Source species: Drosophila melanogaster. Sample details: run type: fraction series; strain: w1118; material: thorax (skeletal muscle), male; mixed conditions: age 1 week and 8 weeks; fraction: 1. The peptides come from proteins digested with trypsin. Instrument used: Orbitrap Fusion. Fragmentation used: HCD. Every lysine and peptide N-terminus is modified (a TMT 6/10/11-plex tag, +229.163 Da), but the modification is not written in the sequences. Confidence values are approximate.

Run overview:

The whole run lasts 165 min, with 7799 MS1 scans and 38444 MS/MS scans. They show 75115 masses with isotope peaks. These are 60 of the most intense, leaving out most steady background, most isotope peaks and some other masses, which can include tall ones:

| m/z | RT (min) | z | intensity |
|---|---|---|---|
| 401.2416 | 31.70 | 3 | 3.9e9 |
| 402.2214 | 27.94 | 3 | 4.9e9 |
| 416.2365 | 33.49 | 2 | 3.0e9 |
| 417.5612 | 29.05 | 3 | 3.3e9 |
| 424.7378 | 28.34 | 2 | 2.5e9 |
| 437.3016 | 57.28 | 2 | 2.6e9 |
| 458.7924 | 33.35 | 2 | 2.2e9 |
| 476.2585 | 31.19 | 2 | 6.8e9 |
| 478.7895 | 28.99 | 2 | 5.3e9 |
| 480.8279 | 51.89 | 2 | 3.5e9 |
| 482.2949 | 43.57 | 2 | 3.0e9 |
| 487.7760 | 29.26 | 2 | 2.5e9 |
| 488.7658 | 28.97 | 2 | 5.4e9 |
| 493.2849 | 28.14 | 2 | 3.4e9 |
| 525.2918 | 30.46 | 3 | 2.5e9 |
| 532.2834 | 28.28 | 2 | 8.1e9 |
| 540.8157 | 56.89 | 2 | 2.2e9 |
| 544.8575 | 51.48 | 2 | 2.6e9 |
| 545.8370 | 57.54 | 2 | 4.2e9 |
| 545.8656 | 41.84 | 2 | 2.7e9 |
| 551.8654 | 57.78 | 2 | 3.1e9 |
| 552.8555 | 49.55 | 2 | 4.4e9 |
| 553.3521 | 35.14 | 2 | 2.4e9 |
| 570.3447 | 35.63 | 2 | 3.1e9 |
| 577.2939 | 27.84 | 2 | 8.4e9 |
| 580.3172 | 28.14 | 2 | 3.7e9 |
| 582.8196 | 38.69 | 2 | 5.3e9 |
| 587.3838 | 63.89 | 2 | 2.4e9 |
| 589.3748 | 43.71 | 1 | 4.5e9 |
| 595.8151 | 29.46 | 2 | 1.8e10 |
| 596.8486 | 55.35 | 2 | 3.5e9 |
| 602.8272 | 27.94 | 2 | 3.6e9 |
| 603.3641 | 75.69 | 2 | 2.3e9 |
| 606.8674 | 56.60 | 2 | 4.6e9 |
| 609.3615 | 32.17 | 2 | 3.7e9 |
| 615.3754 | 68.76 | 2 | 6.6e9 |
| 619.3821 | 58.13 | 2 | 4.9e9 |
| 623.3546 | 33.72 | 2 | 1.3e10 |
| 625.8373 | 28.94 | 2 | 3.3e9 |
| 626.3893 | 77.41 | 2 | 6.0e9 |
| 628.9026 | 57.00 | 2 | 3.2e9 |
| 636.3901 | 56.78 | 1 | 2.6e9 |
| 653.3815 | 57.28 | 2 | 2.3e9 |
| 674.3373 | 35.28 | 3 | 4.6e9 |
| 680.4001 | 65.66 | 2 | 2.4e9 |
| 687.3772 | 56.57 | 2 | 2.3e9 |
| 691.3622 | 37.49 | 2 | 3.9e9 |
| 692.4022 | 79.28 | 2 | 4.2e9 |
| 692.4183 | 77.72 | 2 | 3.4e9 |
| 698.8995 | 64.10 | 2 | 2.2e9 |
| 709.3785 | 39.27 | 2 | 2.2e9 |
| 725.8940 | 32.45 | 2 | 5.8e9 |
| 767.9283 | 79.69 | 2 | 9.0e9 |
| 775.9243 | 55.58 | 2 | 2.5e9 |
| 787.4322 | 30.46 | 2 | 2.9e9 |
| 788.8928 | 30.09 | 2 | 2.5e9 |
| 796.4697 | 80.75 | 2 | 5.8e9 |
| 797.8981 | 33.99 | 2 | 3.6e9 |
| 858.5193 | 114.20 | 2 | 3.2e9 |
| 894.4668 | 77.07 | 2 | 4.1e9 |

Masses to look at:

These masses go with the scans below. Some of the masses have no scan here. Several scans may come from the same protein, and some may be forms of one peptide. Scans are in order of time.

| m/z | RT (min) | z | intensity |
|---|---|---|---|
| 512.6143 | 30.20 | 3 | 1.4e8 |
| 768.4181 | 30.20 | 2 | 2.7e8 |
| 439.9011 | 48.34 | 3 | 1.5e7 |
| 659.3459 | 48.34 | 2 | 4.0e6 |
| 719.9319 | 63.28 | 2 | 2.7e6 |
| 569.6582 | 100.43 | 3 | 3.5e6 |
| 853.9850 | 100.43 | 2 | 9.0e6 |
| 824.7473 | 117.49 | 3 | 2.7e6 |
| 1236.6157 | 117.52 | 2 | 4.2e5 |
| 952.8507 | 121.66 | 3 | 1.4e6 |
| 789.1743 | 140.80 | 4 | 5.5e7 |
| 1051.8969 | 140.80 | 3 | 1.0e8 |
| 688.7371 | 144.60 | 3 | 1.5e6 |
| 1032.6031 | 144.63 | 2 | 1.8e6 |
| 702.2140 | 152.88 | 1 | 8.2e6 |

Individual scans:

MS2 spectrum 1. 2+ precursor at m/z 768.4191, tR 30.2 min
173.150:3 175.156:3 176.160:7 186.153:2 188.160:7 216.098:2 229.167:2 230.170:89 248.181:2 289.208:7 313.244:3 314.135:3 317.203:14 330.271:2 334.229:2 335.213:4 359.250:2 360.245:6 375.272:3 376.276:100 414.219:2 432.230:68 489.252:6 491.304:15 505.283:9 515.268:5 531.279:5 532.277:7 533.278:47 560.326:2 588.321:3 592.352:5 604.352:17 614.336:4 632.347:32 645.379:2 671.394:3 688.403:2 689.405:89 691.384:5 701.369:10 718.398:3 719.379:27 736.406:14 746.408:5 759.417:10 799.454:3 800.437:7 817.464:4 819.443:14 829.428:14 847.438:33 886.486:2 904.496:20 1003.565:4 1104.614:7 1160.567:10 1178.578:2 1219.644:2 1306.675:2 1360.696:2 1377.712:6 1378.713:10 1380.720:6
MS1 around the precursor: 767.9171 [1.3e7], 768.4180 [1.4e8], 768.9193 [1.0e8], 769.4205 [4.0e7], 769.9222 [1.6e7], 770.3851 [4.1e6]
Candidate: SDTVSQPTDK, probability 99%
Source protein: LD34157p (Dmel\CG10184, Q9VCK6)
Peak identities: y1 (376.276), y2 (491.304), y3 (592.352), y4 (689.405), y5 (817.464), y6 (904.496), y7 (1003.565), y8 (1104.614), y9 (1219.644), b1 (317.203), b2 (432.230), b3 (533.278), b4 (632.347), b5 (719.379), b6 (847.438), b9 (1160.567), y1-17 (359.250), y4-18 (671.394), y5-18 (799.454), y5-17 (800.437), y6-18 (886.486), b2-18 (414.219), b3-18 (515.268), b4-18 (614.336), b5-18 (701.369), b6-18 (829.428), a1 (289.208), a3 (505.283), a4 (604.352), a5 (691.384), a6 (819.443), parent-18(2+) (759.417), internal SQ (216.098), internal PTD (314.135), whole tag (230.170)

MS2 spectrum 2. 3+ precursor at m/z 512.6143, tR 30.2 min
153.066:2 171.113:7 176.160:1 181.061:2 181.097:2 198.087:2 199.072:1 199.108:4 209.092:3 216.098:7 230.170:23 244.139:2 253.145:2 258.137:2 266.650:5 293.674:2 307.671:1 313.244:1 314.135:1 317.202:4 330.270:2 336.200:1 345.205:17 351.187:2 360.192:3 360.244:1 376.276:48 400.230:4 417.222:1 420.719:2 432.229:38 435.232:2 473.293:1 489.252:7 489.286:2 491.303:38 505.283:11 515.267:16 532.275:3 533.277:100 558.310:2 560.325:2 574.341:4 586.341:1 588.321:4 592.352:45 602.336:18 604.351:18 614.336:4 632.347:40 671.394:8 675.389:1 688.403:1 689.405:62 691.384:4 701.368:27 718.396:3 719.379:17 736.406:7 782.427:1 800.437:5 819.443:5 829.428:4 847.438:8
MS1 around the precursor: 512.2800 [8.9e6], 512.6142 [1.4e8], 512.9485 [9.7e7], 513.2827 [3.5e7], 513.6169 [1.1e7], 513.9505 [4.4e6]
Same neutral mass as scan 1, at another charge and at about the same time. The peaks in common include that scan's b3, b4, b5, b6, y1, y2, y3 and y4.
Candidate: SDTVSQPTDK, probability 99%
Source protein: LD34157p (Dmel\CG10184, Q9VCK6)
Peak identities: y1 (376.276), y2 (491.303), y3 (592.352), y4 (689.405), y4(2+) (345.205), b1 (317.202), b2 (432.229), b3 (533.277), b4 (632.347), b5 (719.379), b6 (847.438), y2-18 (473.293), y3-18 (574.341), y4-18 (671.394), y4-18(2+) (336.200), y5-17 (800.437), y5-18(2+) (400.230), b3-18 (515.267), b4-18 (614.336), b5-18 (701.368), b6-18 (829.428), a3 (505.283), a4 (604.351), a5 (691.384), a6 (819.443), internal PT-28 (171.113), internal PT-18 (181.097), internal SQ-18 (198.087), internal PT (199.108), internal SQ (216.098), internal PTD (314.135), whole tag (230.170)

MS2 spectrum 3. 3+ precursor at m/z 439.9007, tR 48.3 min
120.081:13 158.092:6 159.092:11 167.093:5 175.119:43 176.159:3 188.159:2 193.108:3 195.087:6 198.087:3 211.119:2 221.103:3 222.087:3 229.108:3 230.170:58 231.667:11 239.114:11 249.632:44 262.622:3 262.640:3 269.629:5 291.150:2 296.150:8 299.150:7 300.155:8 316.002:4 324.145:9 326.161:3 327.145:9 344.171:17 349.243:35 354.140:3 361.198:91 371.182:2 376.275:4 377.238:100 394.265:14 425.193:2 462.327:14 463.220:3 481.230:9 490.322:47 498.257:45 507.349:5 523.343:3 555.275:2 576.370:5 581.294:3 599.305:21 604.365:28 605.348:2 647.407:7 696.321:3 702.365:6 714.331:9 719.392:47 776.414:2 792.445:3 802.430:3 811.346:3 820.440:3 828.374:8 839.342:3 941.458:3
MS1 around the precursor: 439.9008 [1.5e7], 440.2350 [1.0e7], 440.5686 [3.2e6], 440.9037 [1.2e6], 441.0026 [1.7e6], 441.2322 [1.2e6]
Candidate: FINDTHWR, probability 99%
Source protein: Distal membrane arm assembly component 2 (Dmac2, Q9VPC1)
Peak identities: y1 (175.119), y2 (361.198), y3 (498.257), y3(2+) (249.632), y4 (599.305), y4(2+) (300.155), y5 (714.331), y6 (828.374), y7 (941.458), b1 (377.238), b2 (490.322), b3 (604.365), b4 (719.392), b5 (820.440), y1-17 (158.092), y2-17 (344.171), y3-17 (481.230), y4-18 (581.294), y4-18(2+) (291.150), y5-18 (696.321), y6-17 (811.346), b4-17 (702.365), b5-18 (802.430), a1 (349.243), a2 (462.327), a3 (576.370), a5 (792.445), internal TH-28 (211.119), internal TH-18 (221.103), internal TH (239.114), internal HW-28 (296.150), internal HW (324.145), internal DTH (354.140), internal THW (425.193), F immonium (120.081), W immonium (159.092), whole tag (230.170)

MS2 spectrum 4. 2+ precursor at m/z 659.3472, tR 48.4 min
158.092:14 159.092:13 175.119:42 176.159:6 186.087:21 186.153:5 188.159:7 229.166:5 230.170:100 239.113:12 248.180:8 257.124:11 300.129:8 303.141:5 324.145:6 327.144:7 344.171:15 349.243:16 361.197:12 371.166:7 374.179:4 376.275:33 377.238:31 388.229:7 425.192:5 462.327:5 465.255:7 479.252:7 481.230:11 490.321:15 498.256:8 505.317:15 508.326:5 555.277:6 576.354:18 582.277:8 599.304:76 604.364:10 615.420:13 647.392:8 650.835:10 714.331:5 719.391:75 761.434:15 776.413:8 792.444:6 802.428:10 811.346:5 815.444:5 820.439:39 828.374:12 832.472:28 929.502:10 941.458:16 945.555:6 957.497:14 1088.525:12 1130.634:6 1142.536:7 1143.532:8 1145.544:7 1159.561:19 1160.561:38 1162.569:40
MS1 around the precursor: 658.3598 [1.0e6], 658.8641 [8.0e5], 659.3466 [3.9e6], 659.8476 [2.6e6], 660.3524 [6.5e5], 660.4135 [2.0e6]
The same neutral mass as scan 3, at another charge and at about the same time. Recurring here: that scan's b5, y1, y2, y3, y4, y5, y6 and y7.
Candidate: FINDTHWR, probability 99%
Source protein: Distal membrane arm assembly component 2 (Dmac2, Q9VPC1)
Peak identities: y1 (175.119), y2 (361.197), y3 (498.256), y4 (599.304), y5 (714.331), y6 (828.374), y7 (941.458), b1 (377.238), b2 (490.321), b3 (604.364), b4 (719.391), b5 (820.439), b6 (957.497), b6(2+) (479.252), y1-17 (158.092), y2-17 (344.171), y3-17 (481.230), y4-17 (582.277), y6-17 (811.346), b5-18 (802.428), a1 (349.243), a2 (462.327), a5 (792.444), a6 (929.502), parent-17(2+) (650.835), internal TH (239.113), internal HW (324.145), internal THW (425.192), W immonium (159.092), whole tag (230.170)

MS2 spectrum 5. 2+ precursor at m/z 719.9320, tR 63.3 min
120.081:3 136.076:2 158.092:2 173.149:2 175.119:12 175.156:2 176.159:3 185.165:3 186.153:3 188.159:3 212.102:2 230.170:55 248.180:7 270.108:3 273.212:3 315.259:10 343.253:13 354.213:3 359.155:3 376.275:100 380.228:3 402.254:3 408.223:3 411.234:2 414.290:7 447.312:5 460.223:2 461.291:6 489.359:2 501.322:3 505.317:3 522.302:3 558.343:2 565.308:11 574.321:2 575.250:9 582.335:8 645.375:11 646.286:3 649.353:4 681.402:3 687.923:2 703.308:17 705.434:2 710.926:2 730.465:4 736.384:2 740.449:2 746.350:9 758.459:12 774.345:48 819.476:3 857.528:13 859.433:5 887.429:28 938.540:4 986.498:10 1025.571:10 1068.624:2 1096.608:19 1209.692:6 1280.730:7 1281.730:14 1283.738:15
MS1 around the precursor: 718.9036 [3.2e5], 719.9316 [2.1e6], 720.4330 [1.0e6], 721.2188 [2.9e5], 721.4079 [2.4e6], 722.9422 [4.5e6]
Candidate: LASGSIVPGGPVR, probability 99%
Source protein: RE70879p (CG15051, Q9VWU6)
Peak identities: y1 (175.119), y6 (582.335), y7 (681.402), y10 (938.540), y11 (1025.571), y12 (1096.608), b1 (343.253), b2 (414.290), b3 (501.322), b4 (558.343), b5 (645.375), b6 (758.459), b7 (857.528), b10 (1068.624), y1-17 (158.092), y3-17 (354.213), y4-17 (411.234), y6-17 (565.308), b6-18 (740.449), a1 (315.259), a6 (730.465), parent-18(2+) (710.926), internal PGG (212.102), internal PGGPV (408.223), whole tag (230.170)

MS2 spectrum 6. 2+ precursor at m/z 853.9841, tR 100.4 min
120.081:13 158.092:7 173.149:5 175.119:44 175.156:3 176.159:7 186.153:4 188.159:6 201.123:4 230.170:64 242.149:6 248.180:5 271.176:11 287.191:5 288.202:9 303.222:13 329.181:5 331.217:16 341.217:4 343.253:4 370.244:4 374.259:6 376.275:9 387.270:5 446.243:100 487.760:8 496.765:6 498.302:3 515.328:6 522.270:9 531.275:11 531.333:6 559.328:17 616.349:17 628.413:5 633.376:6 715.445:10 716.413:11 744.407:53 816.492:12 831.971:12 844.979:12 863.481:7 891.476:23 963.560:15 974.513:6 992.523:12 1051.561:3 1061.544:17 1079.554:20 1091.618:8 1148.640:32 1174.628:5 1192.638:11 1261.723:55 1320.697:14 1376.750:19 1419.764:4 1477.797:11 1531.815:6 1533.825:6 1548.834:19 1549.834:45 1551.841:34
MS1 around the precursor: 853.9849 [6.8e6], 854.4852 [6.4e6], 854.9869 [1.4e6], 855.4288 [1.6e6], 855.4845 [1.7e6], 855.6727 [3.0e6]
Candidate: TDLGQFTSLQVLR, probability 99%
Source protein: Nucleoporin Nup37 (Nup37, Q9VBU8)
Peak identities: y1 (175.119), y2 (288.202), y3 (387.270), y4 (515.328), y5 (628.413), y6 (715.445), y7 (816.492), y8 (963.560), y9 (1091.618), y10 (1148.640), y11 (1261.723), y12 (1376.750), b1 (331.217), b2 (446.243), b3 (559.328), b4 (616.349), b5 (744.407), b6 (891.476), b7 (992.523), b8 (1079.554), b9 (1192.638), b10 (1320.697), b11 (1419.764), y1-17 (158.092), y2-17 (271.176), y3-17 (370.244), y4-17 (498.302), b7-18 (974.513), b8-18 (1061.544), b9-18 (1174.628), a1 (303.222), a3 (531.333), a5 (716.413), a6 (863.481), a8 (1051.561), parent-18(2+) (844.979), internal SL (201.123), internal LQ (242.149), internal SLQ (329.181), internal LQV (341.217), F immonium (120.081), whole tag (230.170)

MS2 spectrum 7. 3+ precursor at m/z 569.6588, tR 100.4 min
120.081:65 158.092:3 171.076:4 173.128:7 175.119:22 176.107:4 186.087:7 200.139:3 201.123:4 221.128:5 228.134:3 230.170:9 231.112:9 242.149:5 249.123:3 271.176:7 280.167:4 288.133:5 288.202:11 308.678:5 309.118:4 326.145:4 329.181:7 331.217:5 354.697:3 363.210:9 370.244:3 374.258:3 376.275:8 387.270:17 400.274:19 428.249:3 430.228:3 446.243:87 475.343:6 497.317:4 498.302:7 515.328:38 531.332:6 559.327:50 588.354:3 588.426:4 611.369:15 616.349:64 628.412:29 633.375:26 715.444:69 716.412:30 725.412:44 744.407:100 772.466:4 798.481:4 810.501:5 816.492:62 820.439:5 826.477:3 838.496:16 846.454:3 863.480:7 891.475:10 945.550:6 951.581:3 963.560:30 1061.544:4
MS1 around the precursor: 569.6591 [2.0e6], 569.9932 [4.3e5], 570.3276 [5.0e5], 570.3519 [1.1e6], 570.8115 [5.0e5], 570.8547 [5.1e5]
Same neutral mass as scan 6, at another charge and at about the same time. Shared peaks include that scan's y1, y2, y3, y4, y5, y6, y7 and y8.
Candidate: TDLGQFTSLQVLR, probability 99%
Source protein: Nucleoporin Nup37 (Nup37, Q9VBU8)
Peak identities: y1 (175.119), y2 (288.202), y3 (387.270), y4 (515.328), y5 (628.412), y6 (715.444), y7 (816.492), y8 (963.560), b1 (331.217), b2 (446.243), b3 (559.327), b4 (616.349), b5 (744.407), b6 (891.475), y1-17 (158.092), y2-17 (271.176), y3-17 (370.244), y4-18 (497.317), y4-17 (498.302), y7-18 (798.481), y8-18 (945.550), b8-18 (1061.544), a3 (531.332), a4 (588.354), a5 (716.412), a6 (863.480), internal SL-28 (173.128), internal GQ (186.087), internal QV-28 (200.139), internal SL (201.123), internal FT-28 (221.128), internal QV (228.134), internal FT-18 (231.112), internal LQ (242.149), internal FT (249.123), internal SLQ (329.181), internal SLQV (428.249), internal TSLQ (430.228), F immonium (120.081), whole tag (230.170)

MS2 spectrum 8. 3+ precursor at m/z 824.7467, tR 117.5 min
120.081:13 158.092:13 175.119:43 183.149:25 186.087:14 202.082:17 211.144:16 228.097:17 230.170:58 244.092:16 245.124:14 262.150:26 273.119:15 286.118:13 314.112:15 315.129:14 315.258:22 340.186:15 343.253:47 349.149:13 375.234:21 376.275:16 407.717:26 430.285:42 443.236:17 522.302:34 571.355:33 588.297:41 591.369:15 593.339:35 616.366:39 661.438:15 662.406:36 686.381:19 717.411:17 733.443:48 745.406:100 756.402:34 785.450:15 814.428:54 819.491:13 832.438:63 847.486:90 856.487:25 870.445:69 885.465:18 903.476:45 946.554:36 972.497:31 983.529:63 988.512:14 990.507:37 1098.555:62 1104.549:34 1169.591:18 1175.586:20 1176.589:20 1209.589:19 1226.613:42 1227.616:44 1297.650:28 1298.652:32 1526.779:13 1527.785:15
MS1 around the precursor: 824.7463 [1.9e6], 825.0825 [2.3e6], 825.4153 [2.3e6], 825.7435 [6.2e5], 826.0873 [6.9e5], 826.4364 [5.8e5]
Candidate: LSWESASNAAQDINYAFLSR, probability 99%
Source protein: RE27547p (Spn43Ad, Q8SYY7)
Peak identities: y1 (175.119), y2 (262.150), y3 (375.234), y4 (522.302), y5 (593.339), y6 (756.402), y7 (870.445), y8 (983.529), y9 (1098.555), y10 (1226.613), y11 (1297.650), b1 (343.253), b2 (430.285), b3 (616.366), b4 (745.406), b5 (832.438), b6 (903.476), b7 (990.507), b8 (1104.549), b9 (1175.586), y1-17 (158.092), y2-17 (245.124), y10-17 (1209.589), b5-18 (814.428), b6-18 (885.465), b7-18 (972.497), a1 (315.258), a4 (717.411), internal NA (186.087), internal SN (202.082), internal QD (244.092), internal ASN (273.119), internal AQD (315.129), internal NYA (349.149), F immonium (120.081), whole tag (230.170), b9 isotope (1176.589), y10 isotope (1227.616), y11 isotope (1298.652)

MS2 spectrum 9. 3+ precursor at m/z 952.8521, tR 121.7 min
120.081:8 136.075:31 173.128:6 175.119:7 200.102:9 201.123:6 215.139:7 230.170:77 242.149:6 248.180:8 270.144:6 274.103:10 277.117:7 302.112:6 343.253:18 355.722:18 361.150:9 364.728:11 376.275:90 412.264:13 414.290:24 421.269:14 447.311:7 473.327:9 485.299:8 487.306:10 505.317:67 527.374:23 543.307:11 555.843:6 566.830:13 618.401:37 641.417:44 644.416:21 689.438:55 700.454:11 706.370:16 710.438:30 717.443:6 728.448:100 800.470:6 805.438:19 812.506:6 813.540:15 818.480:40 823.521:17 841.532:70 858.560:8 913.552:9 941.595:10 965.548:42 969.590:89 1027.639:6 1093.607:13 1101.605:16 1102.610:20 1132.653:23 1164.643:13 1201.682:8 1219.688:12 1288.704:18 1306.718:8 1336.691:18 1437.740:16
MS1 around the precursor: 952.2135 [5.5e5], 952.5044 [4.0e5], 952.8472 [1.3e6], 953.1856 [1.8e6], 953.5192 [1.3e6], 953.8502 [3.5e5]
Candidate: LALNSIQYSSLTGDAQFEALEK, probability 99%
Source protein: Adenosine deaminase (Adgf-A, Q9VVK5)
Peak identities: y1 (376.275), y2 (505.317), y3 (618.401), y4 (689.438), y5 (818.480), y6 (965.548), y7 (1093.607), y8 (1164.643), y10 (1336.691), y11 (1437.740), b1 (343.253), b2 (414.290), b3 (527.374), b4 (641.417), b5 (728.448), b6 (841.532), b7 (969.590), b8 (1132.653), b9 (1219.688), b10 (1306.718), y2-18 (487.306), y5-18 (800.470), b5-18 (710.438), b6-18 (823.521), b9-18 (1201.682), b10-18 (1288.704), a5 (700.454), a6 (813.540), a7 (941.595), internal SI-28 (173.128), internal AQ (200.102), internal SI (201.123), internal LT (215.139), internal IQ (242.149), internal TGD (274.103), internal FE (277.117), F immonium (120.081), Y immonium (136.075), whole tag (230.170)

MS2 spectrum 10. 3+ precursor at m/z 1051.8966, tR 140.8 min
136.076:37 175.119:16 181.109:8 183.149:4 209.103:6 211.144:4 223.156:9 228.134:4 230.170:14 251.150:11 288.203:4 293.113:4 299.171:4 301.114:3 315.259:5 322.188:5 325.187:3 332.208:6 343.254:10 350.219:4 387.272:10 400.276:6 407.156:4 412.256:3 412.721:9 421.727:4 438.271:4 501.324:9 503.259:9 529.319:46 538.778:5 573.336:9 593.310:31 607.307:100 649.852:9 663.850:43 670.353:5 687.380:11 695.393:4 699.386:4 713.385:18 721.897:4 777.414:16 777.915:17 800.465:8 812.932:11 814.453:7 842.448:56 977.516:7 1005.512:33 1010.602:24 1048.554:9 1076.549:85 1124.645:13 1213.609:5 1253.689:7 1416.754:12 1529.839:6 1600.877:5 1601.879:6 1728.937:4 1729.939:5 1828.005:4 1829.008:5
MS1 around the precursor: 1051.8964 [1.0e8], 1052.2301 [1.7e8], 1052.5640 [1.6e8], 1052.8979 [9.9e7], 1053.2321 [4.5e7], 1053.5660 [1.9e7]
Candidate: LGEPSEYAHLVQAIYENPLLNGEVIR, probability 99%
Source protein: 3-hydroxyacyl-CoA dehydrogenase type-2 (scu, O18404)
Peak identities: y1 (175.119), y2 (288.203), y3 (387.272), y5 (573.336), y6 (687.380), y7 (800.465), y9 (1010.602), y10 (1124.645), y11 (1253.689), y12 (1416.754), y13 (1529.839), y14 (1600.877), y15 (1728.937), y16 (1828.005), b1 (343.254), b2 (400.276), b3 (529.319), b6 (842.448), b7 (1005.512), b8 (1076.549), b9 (1213.609), b9(2+) (607.307), b10(2+) (663.850), b11(2+) (713.385), b12(2+) (777.414), b13(2+) (812.932), y6-17 (670.353), b5-18 (695.393), a1 (315.259), a3 (501.324), a6 (814.453), a7 (977.516), a8 (1048.554), internal AH-28 (181.109), internal PL-28 (183.149), internal AH (209.103), internal PL (211.144), internal HL-28 (223.156), internal VQ (228.134), internal HL (251.150), internal EY (293.113), internal VQA (299.171), internal NGE (301.114), internal AHL (322.188), internal NPL (325.187), internal HLV (350.219), internal YEN (407.156), internal LVQA (412.256), internal NPLL (438.271), Y immonium (136.076), whole tag (230.170), b12(2+) isotope (777.915), y14 isotope (1601.879), y15 isotope (1729.939), y16 isotope (1829.008)

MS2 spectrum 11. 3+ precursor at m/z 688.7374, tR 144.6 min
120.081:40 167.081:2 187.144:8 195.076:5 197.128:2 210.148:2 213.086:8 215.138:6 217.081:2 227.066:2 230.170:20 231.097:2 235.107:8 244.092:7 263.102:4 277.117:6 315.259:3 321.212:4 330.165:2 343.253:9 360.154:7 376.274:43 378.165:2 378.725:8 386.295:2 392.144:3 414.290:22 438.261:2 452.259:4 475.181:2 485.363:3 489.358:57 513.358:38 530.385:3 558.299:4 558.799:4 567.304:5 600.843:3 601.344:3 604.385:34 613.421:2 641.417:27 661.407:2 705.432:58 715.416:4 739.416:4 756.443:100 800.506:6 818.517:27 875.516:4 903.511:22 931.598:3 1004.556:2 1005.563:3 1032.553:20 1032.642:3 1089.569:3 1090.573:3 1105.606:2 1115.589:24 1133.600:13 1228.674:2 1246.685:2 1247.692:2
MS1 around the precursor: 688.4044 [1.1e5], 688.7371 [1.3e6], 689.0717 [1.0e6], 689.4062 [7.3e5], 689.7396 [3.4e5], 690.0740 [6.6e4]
Candidate: LAVQDFETLLTDLK, probability 99%
Source protein: RE27547p (Spn43Ad, Q8SYY7)
Peak identities: y1 (376.274), y2 (489.358), y3 (604.385), y4 (705.432), y5 (818.517), y6 (931.598), y7 (1032.642), b1 (343.253), b2 (414.290), b3 (513.358), b4 (641.417), b5 (756.443), b6 (903.511), b7 (1032.553), b8 (1133.600), b9 (1246.685), y5-18 (800.506), b5-17 (739.416), b8-18 (1115.589), b9-18 (1228.674), a1 (315.259), a2 (386.295), a3 (485.363), a4 (613.421), a6 (875.516), a7 (1004.556), a8 (1105.606), internal TL-28 (187.144), internal TL-18 (197.128), internal ET-18 (213.086), internal TL (215.138), internal TD (217.081), internal ET (231.097), internal DF-28 (235.107), internal QD (244.092), internal DF (263.102), internal FE (277.117), internal LTD (330.165), internal FET-18 (360.154), internal FET (378.165), internal DFE (392.144), F immonium (120.081), whole tag (230.170), b9 isotope (1247.692)

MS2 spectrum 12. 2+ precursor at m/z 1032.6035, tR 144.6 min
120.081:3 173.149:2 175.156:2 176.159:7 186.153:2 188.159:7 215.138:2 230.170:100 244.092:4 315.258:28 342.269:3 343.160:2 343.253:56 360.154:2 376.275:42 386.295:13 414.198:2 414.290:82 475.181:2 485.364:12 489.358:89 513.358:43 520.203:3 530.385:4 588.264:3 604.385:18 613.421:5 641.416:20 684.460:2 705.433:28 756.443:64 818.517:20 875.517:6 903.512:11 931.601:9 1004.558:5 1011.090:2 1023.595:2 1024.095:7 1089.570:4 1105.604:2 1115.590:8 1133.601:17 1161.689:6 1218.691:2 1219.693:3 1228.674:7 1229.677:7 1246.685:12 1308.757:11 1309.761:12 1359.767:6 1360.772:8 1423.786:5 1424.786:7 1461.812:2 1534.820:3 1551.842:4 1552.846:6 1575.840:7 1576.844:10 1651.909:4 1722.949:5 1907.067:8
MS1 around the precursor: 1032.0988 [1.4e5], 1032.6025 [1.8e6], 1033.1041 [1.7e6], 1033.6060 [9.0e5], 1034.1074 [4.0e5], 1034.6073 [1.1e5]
The same neutral mass as scan 11, in a different charge state and at about the same time. The peaks in common include that scan's b8, b9, y1, y2, y3, y4, y5 and y6.
Candidate: LAVQDFETLLTDLK, probability 98%
Source protein: RE27547p (Spn43Ad, Q8SYY7)
Peak identities: y1 (376.275), y2 (489.358), y3 (604.385), y4 (705.433), y5 (818.517), y6 (931.601), y8 (1161.689), y9 (1308.757), y10 (1423.786), y11 (1551.842), b1 (343.253), b2 (414.290), b3 (513.358), b4 (641.416), b5 (756.443), b6 (903.512), b8 (1133.601), b9 (1246.685), b10 (1359.767), b12 (1575.840), y11-17 (1534.820), b8-18 (1115.590), b9-18 (1228.674), a1 (315.258), a2 (386.295), a3 (485.364), a4 (613.421), a6 (875.517), a8 (1105.604), a9 (1218.691), parent-18(2+) (1023.595), parent-17(2+) (1024.095), internal TL (215.138), internal QD (244.092), internal VQD (343.160), internal AVQD (414.198), internal QDFE (520.203), F immonium (120.081), whole tag (230.170), a9 isotope (1219.693), b9-18 isotope (1229.677), y9 isotope (1309.761), b10 isotope (1360.772), y10 isotope (1424.786), y11 isotope (1552.846), b12 isotope (1576.844)

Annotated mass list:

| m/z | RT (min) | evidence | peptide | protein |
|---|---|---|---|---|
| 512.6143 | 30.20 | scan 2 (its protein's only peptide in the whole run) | SDTVSQPTDK | LD34157p (Q9VCK6) (rests on one peptide) |
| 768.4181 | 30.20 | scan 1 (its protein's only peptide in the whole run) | SDTVSQPTDK | LD34157p (Q9VCK6) (rests on one peptide) |
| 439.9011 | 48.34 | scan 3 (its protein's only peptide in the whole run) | FINDTHWR | Dmac2 (rests on one peptide) |
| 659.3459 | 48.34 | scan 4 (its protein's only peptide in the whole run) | FINDTHWR | Dmac2 (rests on one peptide) |
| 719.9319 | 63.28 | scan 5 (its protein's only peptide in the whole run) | LASGSIVPGGPVR | RE70879p (Q9VWU6) (rests on one peptide) |
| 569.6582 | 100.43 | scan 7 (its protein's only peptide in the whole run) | TDLGQFTSLQVLR | Nup37 (rests on one peptide) |
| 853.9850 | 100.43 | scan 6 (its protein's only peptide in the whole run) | TDLGQFTSLQVLR | Nup37 (rests on one peptide) |
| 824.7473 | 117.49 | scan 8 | LSWESASNAAQDINYAFLSR | Spn43Ad |
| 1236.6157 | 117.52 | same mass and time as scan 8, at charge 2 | LSWESASNAAQDINYAFLSR | Spn43Ad |
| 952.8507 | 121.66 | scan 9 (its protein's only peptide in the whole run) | LALNSIQYSSLTGDAQFEALEK | Adgf-A (rests on one peptide) |
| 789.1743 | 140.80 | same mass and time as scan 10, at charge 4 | LGEPSEYAHLVQAIYENPLLNGEVIR | scu |
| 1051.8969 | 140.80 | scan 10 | LGEPSEYAHLVQAIYENPLLNGEVIR | scu |
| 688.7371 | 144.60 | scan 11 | LAVQDFETLLTDLK | Spn43Ad |
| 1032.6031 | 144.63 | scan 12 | LAVQDFETLLTDLK | Spn43Ad |
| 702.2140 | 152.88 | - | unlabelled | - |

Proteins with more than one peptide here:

- Scans 8, 11 and 12: 2 peptides of RE27547p (Spn43Ad, Q8SYY7). These scans cover residues 96-109 and 152-171 of its 407 residues.